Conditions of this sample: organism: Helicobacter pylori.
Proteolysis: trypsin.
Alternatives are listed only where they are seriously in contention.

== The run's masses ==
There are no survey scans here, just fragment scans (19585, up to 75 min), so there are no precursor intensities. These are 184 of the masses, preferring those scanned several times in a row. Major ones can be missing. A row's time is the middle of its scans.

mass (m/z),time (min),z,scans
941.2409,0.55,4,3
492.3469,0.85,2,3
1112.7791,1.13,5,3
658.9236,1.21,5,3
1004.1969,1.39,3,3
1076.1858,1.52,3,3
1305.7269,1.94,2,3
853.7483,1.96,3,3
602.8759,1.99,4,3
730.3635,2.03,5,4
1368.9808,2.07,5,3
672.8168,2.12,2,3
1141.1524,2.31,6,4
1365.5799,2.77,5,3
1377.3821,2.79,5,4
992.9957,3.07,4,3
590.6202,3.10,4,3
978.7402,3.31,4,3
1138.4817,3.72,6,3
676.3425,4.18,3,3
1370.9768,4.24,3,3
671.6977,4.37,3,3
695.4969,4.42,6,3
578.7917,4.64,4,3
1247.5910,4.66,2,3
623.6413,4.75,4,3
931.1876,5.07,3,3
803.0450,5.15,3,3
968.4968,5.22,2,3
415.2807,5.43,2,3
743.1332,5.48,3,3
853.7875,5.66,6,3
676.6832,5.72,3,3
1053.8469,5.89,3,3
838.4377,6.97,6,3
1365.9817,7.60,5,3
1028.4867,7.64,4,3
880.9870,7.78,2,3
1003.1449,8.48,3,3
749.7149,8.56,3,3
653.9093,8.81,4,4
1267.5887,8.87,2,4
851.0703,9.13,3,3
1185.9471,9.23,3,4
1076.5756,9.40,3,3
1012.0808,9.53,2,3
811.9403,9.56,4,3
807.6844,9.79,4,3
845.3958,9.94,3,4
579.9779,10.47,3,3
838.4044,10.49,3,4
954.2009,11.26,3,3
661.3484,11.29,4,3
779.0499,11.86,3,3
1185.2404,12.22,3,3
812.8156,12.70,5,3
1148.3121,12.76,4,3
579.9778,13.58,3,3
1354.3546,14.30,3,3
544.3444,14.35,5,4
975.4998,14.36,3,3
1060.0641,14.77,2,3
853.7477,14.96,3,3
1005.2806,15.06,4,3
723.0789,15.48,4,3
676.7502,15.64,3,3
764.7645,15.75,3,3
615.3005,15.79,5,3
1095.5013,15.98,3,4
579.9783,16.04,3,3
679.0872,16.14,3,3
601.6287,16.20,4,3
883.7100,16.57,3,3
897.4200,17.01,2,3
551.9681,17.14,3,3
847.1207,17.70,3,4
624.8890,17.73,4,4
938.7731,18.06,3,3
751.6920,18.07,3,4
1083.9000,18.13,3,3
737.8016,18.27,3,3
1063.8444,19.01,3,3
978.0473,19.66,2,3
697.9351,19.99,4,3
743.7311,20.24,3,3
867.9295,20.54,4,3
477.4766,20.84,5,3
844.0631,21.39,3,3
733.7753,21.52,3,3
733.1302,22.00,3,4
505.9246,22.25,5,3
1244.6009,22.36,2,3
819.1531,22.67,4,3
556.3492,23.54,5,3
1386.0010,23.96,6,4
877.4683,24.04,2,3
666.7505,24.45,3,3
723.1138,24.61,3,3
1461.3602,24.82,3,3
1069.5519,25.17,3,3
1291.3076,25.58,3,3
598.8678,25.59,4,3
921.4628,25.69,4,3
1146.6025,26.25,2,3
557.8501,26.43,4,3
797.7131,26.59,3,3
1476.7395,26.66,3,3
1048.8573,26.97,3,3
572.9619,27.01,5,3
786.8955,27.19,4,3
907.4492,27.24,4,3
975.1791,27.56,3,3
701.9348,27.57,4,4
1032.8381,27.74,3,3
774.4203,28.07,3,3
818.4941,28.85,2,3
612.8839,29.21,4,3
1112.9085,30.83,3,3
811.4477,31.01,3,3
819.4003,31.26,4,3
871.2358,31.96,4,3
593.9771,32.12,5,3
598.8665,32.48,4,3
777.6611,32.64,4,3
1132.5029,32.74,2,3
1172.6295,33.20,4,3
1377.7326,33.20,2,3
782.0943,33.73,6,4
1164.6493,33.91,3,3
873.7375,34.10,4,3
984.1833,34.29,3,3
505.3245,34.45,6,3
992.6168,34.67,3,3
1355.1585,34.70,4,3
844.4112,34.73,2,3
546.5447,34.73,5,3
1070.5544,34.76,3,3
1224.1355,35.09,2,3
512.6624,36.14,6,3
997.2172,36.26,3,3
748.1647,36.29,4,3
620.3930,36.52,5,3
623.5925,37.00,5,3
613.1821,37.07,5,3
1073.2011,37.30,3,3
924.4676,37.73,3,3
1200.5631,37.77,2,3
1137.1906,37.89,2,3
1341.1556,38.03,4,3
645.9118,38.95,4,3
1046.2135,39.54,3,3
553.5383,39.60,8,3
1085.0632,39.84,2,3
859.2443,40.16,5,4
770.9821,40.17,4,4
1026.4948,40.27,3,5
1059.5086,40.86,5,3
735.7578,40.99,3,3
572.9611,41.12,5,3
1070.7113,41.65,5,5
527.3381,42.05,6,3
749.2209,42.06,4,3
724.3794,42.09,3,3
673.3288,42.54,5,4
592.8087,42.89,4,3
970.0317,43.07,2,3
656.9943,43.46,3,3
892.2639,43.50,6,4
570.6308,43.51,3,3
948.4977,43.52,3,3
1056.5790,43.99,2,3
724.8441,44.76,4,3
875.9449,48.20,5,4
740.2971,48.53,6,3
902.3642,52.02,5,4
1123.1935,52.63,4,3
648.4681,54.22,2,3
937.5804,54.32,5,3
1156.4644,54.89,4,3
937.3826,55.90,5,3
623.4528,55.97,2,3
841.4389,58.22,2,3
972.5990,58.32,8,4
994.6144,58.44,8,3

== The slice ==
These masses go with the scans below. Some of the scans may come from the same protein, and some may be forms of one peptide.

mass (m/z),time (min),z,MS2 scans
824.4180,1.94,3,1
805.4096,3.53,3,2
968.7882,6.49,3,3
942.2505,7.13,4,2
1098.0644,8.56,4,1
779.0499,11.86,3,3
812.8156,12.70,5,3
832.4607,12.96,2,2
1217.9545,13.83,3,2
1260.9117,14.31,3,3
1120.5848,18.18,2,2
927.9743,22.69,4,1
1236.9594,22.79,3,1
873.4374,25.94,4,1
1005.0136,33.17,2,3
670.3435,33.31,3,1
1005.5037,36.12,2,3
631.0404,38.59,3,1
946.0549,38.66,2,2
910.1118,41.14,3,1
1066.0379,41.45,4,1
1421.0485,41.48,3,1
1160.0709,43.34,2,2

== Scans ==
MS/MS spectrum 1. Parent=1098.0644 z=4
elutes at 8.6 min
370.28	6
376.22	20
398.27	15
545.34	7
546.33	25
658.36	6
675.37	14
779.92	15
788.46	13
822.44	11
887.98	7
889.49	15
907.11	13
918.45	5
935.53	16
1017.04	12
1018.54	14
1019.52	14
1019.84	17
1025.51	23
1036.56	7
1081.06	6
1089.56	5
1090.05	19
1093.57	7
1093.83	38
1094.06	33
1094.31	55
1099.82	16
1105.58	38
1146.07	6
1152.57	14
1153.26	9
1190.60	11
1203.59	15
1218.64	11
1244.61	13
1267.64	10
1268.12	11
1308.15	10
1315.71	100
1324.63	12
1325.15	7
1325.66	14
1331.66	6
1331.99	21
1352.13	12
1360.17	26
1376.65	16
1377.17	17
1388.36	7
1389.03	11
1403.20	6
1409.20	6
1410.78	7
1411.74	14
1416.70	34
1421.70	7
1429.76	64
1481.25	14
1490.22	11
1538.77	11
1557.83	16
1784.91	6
Sequences that fit:
* KVGIFNYITQFVNIHQEEEDENALKNPLSETLEGLTQK [very high]
Matched peaks: 370.28: a4 | 376.22: y3 | 398.27: b4 | 545.34: b5 | 546.33: y5 | 658.36: y12^2 | 675.37: y6 | 788.46: y7 | 822.44: b7 | 887.98: b15^2 | 889.49: y8 | 907.11: b23^3 | 935.53: b8 | 1018.54: y9 | 1025.51: b26^3 | 1081.06: b18^2 | 1093.57: p-H2O^4 | 1105.58: y10 | 1218.64: y11 | 1308.15: y23^2 | 1315.71: y12 | 1324.63: b22^2 | 1360.17: b23^2 | 1376.65: y24^2 | 1410.78: b12 | 1411.74: y13-H2O | 1416.70: b24^2 | 1429.76: y13 | 1481.25: y26-H2O^2 | 1490.22: y26^2 | 1557.83: y14

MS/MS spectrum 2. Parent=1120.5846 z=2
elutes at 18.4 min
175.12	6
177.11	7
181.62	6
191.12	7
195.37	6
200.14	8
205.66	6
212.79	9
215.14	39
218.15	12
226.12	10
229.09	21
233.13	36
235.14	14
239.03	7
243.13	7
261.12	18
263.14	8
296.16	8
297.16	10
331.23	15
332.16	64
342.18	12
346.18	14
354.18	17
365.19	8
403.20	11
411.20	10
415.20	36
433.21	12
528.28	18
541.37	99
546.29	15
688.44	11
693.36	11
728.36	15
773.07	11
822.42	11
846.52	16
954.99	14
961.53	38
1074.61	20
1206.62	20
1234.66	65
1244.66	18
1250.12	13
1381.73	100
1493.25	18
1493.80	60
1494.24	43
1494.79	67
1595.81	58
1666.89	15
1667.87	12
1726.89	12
Sequences that fit:
* EIAPYATLFC(cam)IDASFPILAK [very high]
Matched peaks: 200.14: y2-H2O | 215.14: a2 | 218.15: y2 | 233.13: PY-CO internal | 243.13: b2 | 261.12: PY internal | 296.16: b3-H2O | 331.23: y3 | 332.16: APY internal | 403.20: APYA internal | 433.21: PYAT internal | 541.37: y5 | 546.29: PYATL internal | 688.44: y6 | 693.36: PYATLF internal | 728.36: b7-H2O | 846.52: y8 | 954.99: y17-H2O^2 | 961.53: y9 | 1074.61: y10 | 1234.66: y11 | 1381.73: y12 | 1494.79: y13 | 1666.89: y15

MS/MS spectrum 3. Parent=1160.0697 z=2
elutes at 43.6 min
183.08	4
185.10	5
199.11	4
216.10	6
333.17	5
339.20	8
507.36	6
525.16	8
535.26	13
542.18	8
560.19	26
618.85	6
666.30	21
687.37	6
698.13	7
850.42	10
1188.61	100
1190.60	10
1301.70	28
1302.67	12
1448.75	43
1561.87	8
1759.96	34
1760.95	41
Sequences that fit:
* DNDNTPTLFLPQIALMAMGEK [high]
Matched peaks: 199.11: TP internal | 216.10: NT internal | 333.17: y3 | 339.20: LPQ internal | 535.26: y5 | 542.18: b5-H2O | 560.19: b5 | 666.30: y6 | 850.42: y8 | 1188.61: y11 | 1301.70: y12 | 1448.75: y13 | 1561.87: y14 | 1759.96: y16 | 1760.95: y16 13C

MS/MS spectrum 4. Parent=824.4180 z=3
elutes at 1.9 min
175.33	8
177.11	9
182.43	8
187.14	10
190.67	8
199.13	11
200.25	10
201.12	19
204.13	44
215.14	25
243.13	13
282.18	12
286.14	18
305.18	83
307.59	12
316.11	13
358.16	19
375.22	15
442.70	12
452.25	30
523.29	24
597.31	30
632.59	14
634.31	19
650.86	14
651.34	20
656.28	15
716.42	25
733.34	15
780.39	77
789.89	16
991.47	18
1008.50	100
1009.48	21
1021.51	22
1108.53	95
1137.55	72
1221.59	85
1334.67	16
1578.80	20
Sequences that fit: unidentified

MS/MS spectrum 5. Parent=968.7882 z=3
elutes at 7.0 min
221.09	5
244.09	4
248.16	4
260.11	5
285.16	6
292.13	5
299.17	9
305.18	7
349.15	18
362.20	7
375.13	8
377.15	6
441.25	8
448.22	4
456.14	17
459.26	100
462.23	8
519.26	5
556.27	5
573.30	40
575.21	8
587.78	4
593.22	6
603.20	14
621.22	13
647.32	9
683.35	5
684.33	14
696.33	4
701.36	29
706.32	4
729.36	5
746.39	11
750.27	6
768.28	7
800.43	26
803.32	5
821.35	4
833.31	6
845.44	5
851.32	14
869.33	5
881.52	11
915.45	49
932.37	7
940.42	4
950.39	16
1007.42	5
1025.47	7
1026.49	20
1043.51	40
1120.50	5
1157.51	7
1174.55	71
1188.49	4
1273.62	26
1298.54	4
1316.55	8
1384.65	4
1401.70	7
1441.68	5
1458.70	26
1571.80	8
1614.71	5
Sequences that fit: no peptide assigned

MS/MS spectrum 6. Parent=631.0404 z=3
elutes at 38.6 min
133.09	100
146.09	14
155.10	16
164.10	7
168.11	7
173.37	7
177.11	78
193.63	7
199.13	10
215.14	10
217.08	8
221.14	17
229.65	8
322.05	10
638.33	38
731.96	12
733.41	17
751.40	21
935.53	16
Sequences that fit:
* ITLFLAPSIALLSQTFR [high]
Matched peaks: 215.14: b2 | 638.33: y5 | 733.41: y6-H2O | 751.40: y6 | 935.53: y8

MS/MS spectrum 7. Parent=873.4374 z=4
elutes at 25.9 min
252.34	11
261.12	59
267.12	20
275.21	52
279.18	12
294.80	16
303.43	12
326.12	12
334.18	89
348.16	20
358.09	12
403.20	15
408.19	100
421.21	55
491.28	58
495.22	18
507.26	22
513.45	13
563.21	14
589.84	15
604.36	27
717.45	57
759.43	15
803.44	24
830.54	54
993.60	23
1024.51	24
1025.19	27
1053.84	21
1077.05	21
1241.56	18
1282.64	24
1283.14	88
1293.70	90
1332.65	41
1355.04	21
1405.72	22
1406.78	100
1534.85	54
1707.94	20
Sequences that fit: no peptide assigned

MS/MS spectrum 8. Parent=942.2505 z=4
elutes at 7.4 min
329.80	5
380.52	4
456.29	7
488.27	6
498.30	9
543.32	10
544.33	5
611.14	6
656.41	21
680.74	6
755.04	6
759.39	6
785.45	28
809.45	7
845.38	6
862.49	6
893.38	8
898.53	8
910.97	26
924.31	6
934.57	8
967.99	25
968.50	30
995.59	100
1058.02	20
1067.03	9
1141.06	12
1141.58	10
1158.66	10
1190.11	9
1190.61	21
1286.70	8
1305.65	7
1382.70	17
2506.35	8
Sequences that fit:
* (cam)-LLAEAFDHFVEHQLINPTFVTQYPIEISPLAR [very low]
* LLAEAFDH(cam)FVEHQLINPTFVTQYPIEISPLAR [very low]
* LLAEAFDHFVEH(cam)QLINPTFVTQYPIEISPLAR [very low]
Matched peaks (top candidate): 456.29: y4 | 498.30: y9^2 | 543.32: y5 | 656.41: y6 | 785.45: y7 | 898.53: y8 | 910.97: b15^2 | 967.99: b16^2 | 995.59: y9 | 1058.02: b18-H2O^2 | 1067.03: b18^2 | 1158.66: y10 | 1190.11: b20^2 | 1190.61: b20^2 13C | 1286.70: y11

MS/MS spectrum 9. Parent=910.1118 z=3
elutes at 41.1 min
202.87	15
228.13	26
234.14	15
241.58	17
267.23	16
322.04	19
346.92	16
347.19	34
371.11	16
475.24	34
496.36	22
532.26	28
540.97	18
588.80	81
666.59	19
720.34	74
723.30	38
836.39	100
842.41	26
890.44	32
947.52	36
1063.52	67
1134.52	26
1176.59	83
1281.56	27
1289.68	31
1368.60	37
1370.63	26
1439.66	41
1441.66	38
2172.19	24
Sequences that fit:
* HQAEEQIINLIASFDEGLNQMAEK [very high]
Matched peaks: 228.13: IN internal | 347.19: y3 | 475.24: b8^2 | 532.26: b9^2 | 588.80: b10^2 | 720.34: y6 | 723.30: b6 | 836.39: b7 | 890.44: y8 | 1063.52: b9 | 1134.52: y10 | 1176.59: b10 | 1281.56: y11 | 1289.68: b11 | 1368.60: y12 | 1439.66: y13

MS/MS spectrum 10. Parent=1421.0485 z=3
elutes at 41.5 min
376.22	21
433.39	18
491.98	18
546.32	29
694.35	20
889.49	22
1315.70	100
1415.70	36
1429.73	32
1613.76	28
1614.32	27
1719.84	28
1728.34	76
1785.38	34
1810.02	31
Against scan 1, this peptide measures about 128.10 Da lighter. Shared peaks include that scan's y3, y5, y8, y12 and y13. Shifted by that mass: that scan's b7 to 694.35 (b6 here).
Sequences that fit:
* VGIFNYITQFVNIHQEEEDENALKNPLSETLEGLTQK [low]
Matched peaks: 376.22: y3 | 546.32: y5 | 694.35: b6 | 889.49: y8 | 1315.70: y12 | 1429.73: y13 | 1613.76: b28-NH3^2 | 1728.34: b30-H2O^2

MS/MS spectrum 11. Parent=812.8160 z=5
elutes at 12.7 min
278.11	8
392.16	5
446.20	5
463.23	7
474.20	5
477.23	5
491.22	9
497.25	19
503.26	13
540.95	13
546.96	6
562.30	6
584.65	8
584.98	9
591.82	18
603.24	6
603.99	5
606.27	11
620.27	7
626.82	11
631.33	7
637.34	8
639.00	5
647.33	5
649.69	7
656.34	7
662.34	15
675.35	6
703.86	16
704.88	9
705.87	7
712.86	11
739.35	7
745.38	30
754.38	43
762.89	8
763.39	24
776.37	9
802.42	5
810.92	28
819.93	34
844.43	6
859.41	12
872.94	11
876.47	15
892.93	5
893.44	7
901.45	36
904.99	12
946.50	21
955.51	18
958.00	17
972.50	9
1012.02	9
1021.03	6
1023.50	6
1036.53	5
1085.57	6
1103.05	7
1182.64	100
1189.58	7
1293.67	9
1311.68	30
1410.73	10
Sequences that fit: no reliable match

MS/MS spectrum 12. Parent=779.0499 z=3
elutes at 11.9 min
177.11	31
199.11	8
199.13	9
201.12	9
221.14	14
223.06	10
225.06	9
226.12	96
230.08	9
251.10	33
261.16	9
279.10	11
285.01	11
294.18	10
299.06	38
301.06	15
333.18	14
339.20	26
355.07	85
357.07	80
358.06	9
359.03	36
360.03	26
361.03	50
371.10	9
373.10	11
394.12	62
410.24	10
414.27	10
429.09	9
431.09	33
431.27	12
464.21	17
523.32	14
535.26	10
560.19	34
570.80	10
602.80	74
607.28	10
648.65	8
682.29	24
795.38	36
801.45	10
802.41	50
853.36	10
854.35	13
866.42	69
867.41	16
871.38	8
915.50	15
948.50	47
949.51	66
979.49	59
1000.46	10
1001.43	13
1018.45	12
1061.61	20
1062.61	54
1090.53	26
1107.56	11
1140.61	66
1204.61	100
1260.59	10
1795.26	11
Relative to scan 3, this peptide measures about 16.00 Da heavier. The peaks in common include scan 3's b5, y3 and y5. Shifted by that mass: that scan's y6 to 682.29, y8 to 866.42, y11 to 1204.61.
Sequences that fit:
* DNDNTPTLFLPQIALM(ox)AMGEK [very high]
Matched peaks: 230.08: b2 | 333.18: y3 | 339.20: LPQ internal | 410.24: PQIA internal | 464.21: y4 | 523.32: PQIAL internal | 535.26: y5 | 560.19: b5 | 570.80: y11-CH4SO^2 | 602.80: y11^2 | 682.29: y6 | 795.38: y7 | 802.41: y8-CH4SO | 853.36: b8-H2O | 854.35: b8-NH3 | 866.42: y8 | 871.38: b8 | 915.50: y9-CH4SO | 979.49: y9 | 1001.43: b9-NH3 | 1018.45: b9 | 1090.53: y10-NH3 | 1107.56: y10 | 1140.61: y11-CH4SO | 1204.61: y11

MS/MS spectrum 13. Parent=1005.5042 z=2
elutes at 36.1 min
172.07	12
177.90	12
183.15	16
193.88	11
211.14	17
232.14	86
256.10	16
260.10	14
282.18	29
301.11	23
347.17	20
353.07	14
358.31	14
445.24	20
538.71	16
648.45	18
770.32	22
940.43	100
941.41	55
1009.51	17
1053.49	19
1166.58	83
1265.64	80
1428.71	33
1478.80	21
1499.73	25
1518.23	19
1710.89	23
Sequences that fit:
* NGEPLAYVLLGIMYEN(deam)GR [very high]
Matched peaks: 172.07: b2 | 183.15: PL-CO internal | 211.14: PL internal | 232.14: y2 | 282.18: PLA internal | 301.11: b3 | 347.17: y3 | 445.24: PLAY internal | 770.32: y6 | 940.43: y8 | 1053.49: y9 | 1166.58: y10 | 1265.64: y11 | 1428.71: y12 | 1499.73: y13

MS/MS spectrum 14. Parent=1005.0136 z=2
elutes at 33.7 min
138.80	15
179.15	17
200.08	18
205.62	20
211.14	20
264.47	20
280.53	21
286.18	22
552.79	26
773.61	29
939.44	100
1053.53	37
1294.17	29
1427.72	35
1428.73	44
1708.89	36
Sequences that fit:
* NGEPLAYVLLGIMYENGR [low]
Matched peaks: 939.44: y8 | 1427.72: y12 | 1428.73: y12 13C | 1708.89: y15

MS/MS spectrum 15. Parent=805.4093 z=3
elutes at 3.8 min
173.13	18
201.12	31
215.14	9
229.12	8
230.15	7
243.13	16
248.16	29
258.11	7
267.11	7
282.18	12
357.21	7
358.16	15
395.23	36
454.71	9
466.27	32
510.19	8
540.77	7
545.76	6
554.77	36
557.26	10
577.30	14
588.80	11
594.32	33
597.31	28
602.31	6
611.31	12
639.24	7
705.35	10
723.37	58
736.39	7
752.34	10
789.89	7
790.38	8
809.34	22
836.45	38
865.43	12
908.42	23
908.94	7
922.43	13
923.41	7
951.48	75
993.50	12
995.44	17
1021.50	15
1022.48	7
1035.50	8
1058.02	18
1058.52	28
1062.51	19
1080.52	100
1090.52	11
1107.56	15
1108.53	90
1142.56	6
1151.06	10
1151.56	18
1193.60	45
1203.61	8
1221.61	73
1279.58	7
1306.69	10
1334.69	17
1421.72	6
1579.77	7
Sequences that fit:
* LSVGIEHEQDLLEDLEQAFTK [very high]
Matched peaks: 173.13: a2 | 201.12: b2 | 215.14: IE-CO internal | 229.12: DL internal | 230.15: y2-H2O | 243.13: IE internal | 248.16: y2 | 258.11: EQ internal | 267.11: EH internal | 282.18: b3-H2O | 357.21: b4 | 358.16: LED internal | 395.23: y3 | 466.27: y4 | 540.77: y9^2 | 545.76: b10-H2O^2 | 554.77: b10^2 | 577.30: y5-NH3 | 588.80: y10-NH3^2 | 594.32: y5 | 602.31: b11-H2O^2 | 611.31: b11^2 | 705.35: y6-H2O | 723.37: y6 | 736.39: b7 | 789.89: b14^2 | 790.38: b14^2 13C | 836.45: y7 | 865.43: b8 | 951.48: y8 | 993.50: b9 | 1058.02: y18^2 | 1058.52: y18^2 13C | 1062.51: y9-H2O | 1080.52: y9 | 1090.52: b10-H2O | 1107.56: y19^2 | 1108.53: b10 | 1142.56: y20-NH3^2 | 1151.06: y20^2 | 1151.56: y20^2 13C | 1193.60: y10 | 1203.61: b11-H2O | 1221.61: b11 | 1306.69: y11 | 1334.69: b12 | 1421.72: y12

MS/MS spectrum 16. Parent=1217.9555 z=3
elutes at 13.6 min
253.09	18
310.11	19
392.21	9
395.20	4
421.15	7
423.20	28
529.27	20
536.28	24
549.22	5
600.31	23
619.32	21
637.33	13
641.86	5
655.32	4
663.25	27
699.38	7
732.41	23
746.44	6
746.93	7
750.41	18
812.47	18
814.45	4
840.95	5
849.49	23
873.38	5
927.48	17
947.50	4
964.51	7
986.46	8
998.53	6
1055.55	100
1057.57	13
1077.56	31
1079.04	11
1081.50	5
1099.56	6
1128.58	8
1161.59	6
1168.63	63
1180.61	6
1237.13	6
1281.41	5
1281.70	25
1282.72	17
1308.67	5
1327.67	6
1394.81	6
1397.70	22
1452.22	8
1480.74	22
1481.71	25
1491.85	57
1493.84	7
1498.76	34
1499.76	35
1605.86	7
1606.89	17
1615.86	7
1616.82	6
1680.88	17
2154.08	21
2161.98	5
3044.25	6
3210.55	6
Sequences that fit:
* DHGLLTIVDNTFATPYC(cam)QNPLLLGADIVAHSGTK [very high]
Matched peaks: 253.09: b2 | 310.11: b3 | 392.21: y4 | 395.20: a4 | 421.15: PYC(cam) internal | 423.20: b4 | 529.27: y5 | 536.28: b5 | 600.31: y6 | 619.32: b6-H2O | 637.33: b6 | 655.32: b12-NH3^2 | 663.25: PYC(cam)QN internal | 699.38: y7 | 732.41: b7-H2O | 746.44: y15^2 | 750.41: b7 | 812.47: y8 | 849.49: b8 | 927.48: y9 | 947.50: y18^2 | 964.51: b9 | 998.53: y10 | 1055.55: y11 | 1077.56: y20^2 | 1161.59: b11-H2O | 1168.63: y12 | 1237.13: y23^2 | 1308.67: b12-H2O | 1327.67: b24^2 | 1394.81: y14 | 1397.70: b13 | 1480.74: b14-H2O | 1481.71: b14-NH3 | 1491.85: y15 | 1498.76: b14 | 1499.76: y28-NH3^2 | 2154.08: y20

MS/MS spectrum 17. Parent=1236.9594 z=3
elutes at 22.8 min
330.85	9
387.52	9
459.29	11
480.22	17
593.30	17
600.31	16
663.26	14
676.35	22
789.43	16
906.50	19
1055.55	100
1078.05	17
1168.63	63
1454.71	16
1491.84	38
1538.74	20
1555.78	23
Sequences that fit:
* (cam)-DHGLLTIVDNTFATPYC(cam)QNPLLLGADIVAHSGTK [very low]
* DH(cam)GLLTIVDNTFATPYC(cam)QNPLLLGADIVAHSGTK [very low]
Matched peaks (top candidate): 480.22: b4 | 593.30: b5 | 600.31: y6 | 676.35: b6-H2O | 789.43: b7-H2O | 906.50: b8 | 1055.55: y11 | 1168.63: y12 | 1454.71: b13 | 1491.84: y15 | 1538.74: b14-NH3 | 1555.78: b14

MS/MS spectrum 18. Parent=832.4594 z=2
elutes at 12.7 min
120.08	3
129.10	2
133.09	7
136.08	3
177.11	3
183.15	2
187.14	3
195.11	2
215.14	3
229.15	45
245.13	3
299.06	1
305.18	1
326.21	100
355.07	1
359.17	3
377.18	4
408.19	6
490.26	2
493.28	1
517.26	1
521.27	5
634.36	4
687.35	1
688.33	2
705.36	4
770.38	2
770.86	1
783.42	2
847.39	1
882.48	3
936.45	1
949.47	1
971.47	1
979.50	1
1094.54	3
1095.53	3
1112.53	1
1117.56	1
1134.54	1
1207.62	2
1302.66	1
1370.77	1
Sequences that fit:
* FTQLNTPFYILPPI [very high]
Matched peaks: 120.08: Imm-F | 136.08: Imm-Y | 195.11: PP internal | 229.15: y2 | 245.13: PF internal | 326.21: y3 | 359.17: b3-H2O | 377.18: b3 | 408.19: PFY internal | 490.26: b4 | 634.36: PFYIL internal | 687.35: b6-H2O | 688.33: b6-NH3 | 705.36: b6 | 949.47: b8 | 1094.54: b9-H2O | 1095.53: b9-H2O 13C | 1112.53: b9 | 1207.62: b10-H2O

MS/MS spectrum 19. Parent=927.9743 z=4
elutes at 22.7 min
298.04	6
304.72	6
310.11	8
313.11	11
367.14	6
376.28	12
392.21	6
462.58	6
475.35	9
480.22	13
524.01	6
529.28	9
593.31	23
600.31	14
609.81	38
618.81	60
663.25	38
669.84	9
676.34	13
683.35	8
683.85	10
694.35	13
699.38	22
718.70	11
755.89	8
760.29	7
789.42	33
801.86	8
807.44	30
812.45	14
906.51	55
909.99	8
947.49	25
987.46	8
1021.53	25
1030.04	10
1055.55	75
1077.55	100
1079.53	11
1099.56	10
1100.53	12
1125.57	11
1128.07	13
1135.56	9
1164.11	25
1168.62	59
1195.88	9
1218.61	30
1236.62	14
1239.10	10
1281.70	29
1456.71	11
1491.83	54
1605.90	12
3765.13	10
Against scan 16, this peptide measures about 57.02 Da heavier. The peaks in common include that scan's y6, y7, y8, y11, y12, y15, y18^2 and y20^2. Moved by the same mass: scan 16's b2 to 310.11, b3 to 367.14, b4 to 480.22, b5 to 593.31, b6 to 694.35.
Sequences that fit:
* DH(cam)GLLTIVDNTFATPYC(cam)QNPLLLGADIVAHSGTK [low]
* (cam)-DHGLLTIVDNTFATPYC(cam)QNPLLLGADIVAHSGTK [very low]
* D(cam)HGLLTIVDNTFATPYC(cam)QNPLLLGADIVAHSGTK [very low]
Matched peaks (top candidate): 310.11: b2 | 367.14: b3 | 392.21: y4 | 480.22: b4 | 529.28: y5 | 593.31: b5 | 600.31: y6 | 609.81: b11-H2O^2 | 618.81: b11^2 | 663.25: PYC(cam)QN internal | 676.34: b6-H2O | 683.35: b12-H2O^2 | 683.85: b12-NH3^2 | 694.35: b6 | 699.38: y7 | 718.70: y20^3 | 789.42: b7-H2O | 807.44: b7 | 812.45: y8 | 906.51: b8 | 947.49: y18^2 | 1021.53: b9 | 1055.55: y11 | 1077.55: y20^2 | 1100.53: b19-H2O^2 | 1128.07: y21^2 | 1135.56: b10 | 1168.62: y12 | 1218.61: b11-H2O | 1236.62: b11 | 1281.70: y13 | 1491.83: y15 | 1605.90: y16

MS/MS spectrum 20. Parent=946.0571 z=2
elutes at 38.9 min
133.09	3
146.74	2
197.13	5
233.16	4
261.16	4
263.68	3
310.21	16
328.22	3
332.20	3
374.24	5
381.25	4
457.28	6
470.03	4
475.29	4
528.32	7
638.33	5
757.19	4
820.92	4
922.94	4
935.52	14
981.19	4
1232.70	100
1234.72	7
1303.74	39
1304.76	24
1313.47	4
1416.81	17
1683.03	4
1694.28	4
Sequences that fit:
* ITLFLAPSIALLSQTFR [high]
Matched peaks: 197.13: b2-H2O | 233.16: LF-CO internal | 261.16: LF internal | 310.21: b3-H2O | 328.22: b3 | 332.20: FLA internal | 457.28: b4-H2O | 475.29: b4 | 638.33: y5 | 935.52: y8 | 1232.70: y11 | 1303.74: y12 | 1416.81: y13

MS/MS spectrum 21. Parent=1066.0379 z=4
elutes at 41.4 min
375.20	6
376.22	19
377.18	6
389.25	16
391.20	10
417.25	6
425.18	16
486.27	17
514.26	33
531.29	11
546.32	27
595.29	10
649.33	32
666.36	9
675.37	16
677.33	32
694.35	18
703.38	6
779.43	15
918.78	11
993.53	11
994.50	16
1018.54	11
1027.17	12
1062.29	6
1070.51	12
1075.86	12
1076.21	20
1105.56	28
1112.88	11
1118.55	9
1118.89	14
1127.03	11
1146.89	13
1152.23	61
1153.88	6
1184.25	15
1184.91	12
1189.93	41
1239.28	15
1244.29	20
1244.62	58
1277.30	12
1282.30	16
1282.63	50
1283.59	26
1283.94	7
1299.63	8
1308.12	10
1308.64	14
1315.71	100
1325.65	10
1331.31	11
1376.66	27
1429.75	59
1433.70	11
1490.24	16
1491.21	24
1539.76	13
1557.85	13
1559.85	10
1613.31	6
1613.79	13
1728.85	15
Compared with scan 1, the neutral mass is about 128.11 Da lighter. Recurring here: that scan's y6, y9, y10, y12, y13, y14, y24^2 and y26^2. Moved by the same mass: scan 1's b5 to 417.25 (b4 here).
Sequences that fit:
* VGIFNYITQFVNIHQEEEDENALKNPLSETLEGLTQK [very high]
Matched peaks: 375.20: IFN internal | 376.22: y3 | 377.18: TQF internal | 389.25: a4 | 391.20: NYI internal | 417.25: b4 | 425.18: FNY internal | 514.26: b5-NH3 | 531.29: b5 | 546.32: y5 | 666.36: a6 | 675.37: y6 | 677.33: b6-NH3 | 694.35: b6 | 779.43: y14^2 | 1018.54: y9 | 1075.86: y28^3 | 1105.56: y10 | 1118.55: y29^3 | 1152.23: y30^3 | 1189.93: y31^3 | 1239.28: b32^3 | 1244.29: y32^3 | 1244.62: y32^3 13C | 1282.30: y33^3 | 1282.63: y33^3 13C | 1299.63: y23-NH3^2 | 1308.12: y23^2 | 1315.71: y12 | 1331.31: y34^3 | 1376.66: y24^2 | 1429.75: y13 | 1490.24: y26^2 | 1539.76: y27^2 | 1557.85: y14 | 1613.31: y28^2 | 1613.79: b28-NH3^2 | 1728.85: b30-NH3^2

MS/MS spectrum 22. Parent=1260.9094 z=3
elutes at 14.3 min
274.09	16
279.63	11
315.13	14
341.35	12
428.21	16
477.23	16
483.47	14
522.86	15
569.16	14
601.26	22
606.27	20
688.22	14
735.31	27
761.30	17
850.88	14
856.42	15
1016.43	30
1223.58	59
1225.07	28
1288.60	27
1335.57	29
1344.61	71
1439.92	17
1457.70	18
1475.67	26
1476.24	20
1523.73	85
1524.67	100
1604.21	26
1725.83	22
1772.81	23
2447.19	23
Sequences that fit:
* IGEQFC(cam)PTC(cam)LEPISSMSASDIISQIC(cam)HLEENSK [high]
Matched peaks: 315.13: GEQ internal | 428.21: b4 | 477.23: y4 | 601.26: PTC(cam)LE internal | 606.27: y5 | 735.31: b6 | 856.42: y7 | 1016.43: y8 | 1223.58: y22^2 | 1335.57: b11 | 1344.61: y11 | 1457.70: y12 | 1523.73: y27^2

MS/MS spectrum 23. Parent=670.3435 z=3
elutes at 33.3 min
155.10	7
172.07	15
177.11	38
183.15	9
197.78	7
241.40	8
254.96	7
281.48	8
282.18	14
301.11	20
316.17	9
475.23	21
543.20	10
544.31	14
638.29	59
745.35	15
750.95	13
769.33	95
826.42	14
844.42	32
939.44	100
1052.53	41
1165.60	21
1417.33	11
Against scan 13, this peptide measures about 0.99 Da lighter. Recurring here: that scan's b2 and b3. Moved by the same mass: scan 13's y6 to 769.33, y8 to 939.44, y9 to 1052.53, y10 to 1165.60.
Sequences that fit:
* NGEPLAYVLLGIMYENGR [very high]
Matched peaks: 172.07: b2 | 282.18: PLA internal | 301.11: b3 | 475.23: y4 | 544.31: PLAYV internal | 638.29: y5 | 745.35: b7 | 769.33: y6 | 826.42: b8-H2O | 844.42: b8 | 939.44: y8 | 1052.53: y9 | 1165.60: y10

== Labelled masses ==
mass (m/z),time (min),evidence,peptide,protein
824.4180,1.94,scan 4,unknown,-
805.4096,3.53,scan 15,LSVGIEHEQDLLEDLEQAFTK,a variant or close relative of Cystathionine gamma-synthase (A0AB73RRE6)
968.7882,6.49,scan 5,unknown,-
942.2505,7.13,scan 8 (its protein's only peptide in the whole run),(cam)-LLAEAFDHFVEHQLINPTFVTQYPIEISPLAR (only a guess),"lysS, if the peptide is right (rests on one peptide)"
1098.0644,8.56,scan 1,KVGIFNYITQFVNIHQEEEDENALKNPLSETLEGLTQK,a variant or close relative of L-glutamate gamma-semialdehyde dehydrogenase (A0A7K1NZN3)
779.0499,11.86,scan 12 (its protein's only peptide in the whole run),DNDNTPTLFLPQIALM(ox)AMGEK,Uncharacterized protein (A0A1Q9JBX2) (rests on one peptide)
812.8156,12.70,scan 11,unknown,-
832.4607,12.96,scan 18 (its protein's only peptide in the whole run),FTQLNTPFYILPPI,Universal bacterial protein YeaZ (A0AAX0RJM6) (rests on one peptide)
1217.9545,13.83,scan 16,DHGLLTIVDNTFATPYC(cam)QNPLLLGADIVAHSGTK,a variant or close relative of Cystathionine gamma-synthase (A0AB73RRE6)
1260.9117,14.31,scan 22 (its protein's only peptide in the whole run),IGEQFC(cam)PTC(cam)LEPISSMSASDIISQIC(cam)HLEENSK,a variant or close relative of uvrA (rests on one peptide)
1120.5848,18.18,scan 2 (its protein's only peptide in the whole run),EIAPYATLFC(cam)IDASFPILAK,Motility associated factor glycosyltransferase family protein (A0A7K1NYX0) (rests on one peptide)
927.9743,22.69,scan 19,DH(cam)GLLTIVDNTFATPYC(cam)QNPLLLGADIVAHSGTK (uncertain),"a variant or close relative of Cystathionine gamma-synthase (A0AB73RRE6), if the peptide is right"
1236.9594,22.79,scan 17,(cam)-DHGLLTIVDNTFATPYC(cam)QNPLLLGADIVAHSGTK (only a guess),"a variant or close relative of Cystathionine gamma-synthase (A0AB73RRE6), if the peptide is right"
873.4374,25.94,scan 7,unknown,-
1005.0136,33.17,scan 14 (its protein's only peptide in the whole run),NGEPLAYVLLGIMYENGR (uncertain),"beta-lactamase (A0AB36KBJ5), if the peptide is right (rests on one peptide)"
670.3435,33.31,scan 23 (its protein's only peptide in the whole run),NGEPLAYVLLGIMYENGR,beta-lactamase (A0AB36KBJ5) (rests on one peptide)
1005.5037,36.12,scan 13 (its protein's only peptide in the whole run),NGEPLAYVLLGIMYEN(deam)GR,beta-lactamase (A0AB36KBJ5) (rests on one peptide)
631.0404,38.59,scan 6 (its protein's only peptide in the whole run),ITLFLAPSIALLSQTFR,DEAD/DEAH box helicase (A0A438ZMB3) (rests on one peptide)
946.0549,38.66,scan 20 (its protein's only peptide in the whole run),ITLFLAPSIALLSQTFR,DEAD/DEAH box helicase (A0A438ZMB3) (rests on one peptide)
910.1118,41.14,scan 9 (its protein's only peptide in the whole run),HQAEEQIINLIASFDEGLNQMAEK,Uncharacterized protein (A0A6F8EWI3) (rests on one peptide)
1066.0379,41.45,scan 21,VGIFNYITQFVNIHQEEEDENALKNPLSETLEGLTQK,a variant or close relative of L-glutamate gamma-semialdehyde dehydrogenase (A0A7K1NZN3)
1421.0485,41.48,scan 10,VGIFNYITQFVNIHQEEEDENALKNPLSETLEGLTQK (uncertain),"a variant or close relative of L-glutamate gamma-semialdehyde dehydrogenase (A0A7K1NZN3), if the peptide is right"
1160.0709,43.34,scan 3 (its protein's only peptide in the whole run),DNDNTPTLFLPQIALMAMGEK,Uncharacterized protein (A0A1Q9JBX2) (rests on one peptide)

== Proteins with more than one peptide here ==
- Scans 1 and 21: 2 peptides of L-glutamate gamma-semialdehyde dehydrogenase (F7218_02085, A0A7K1NZN3) or of its close relatives. Scan 10 may belong here too.
- Scans 15 and 16: 2 peptides of Cystathionine gamma-synthase (BB451_00905, A0AB73RRE6) or of its close relatives. Scans 17 and 19 may belong here too.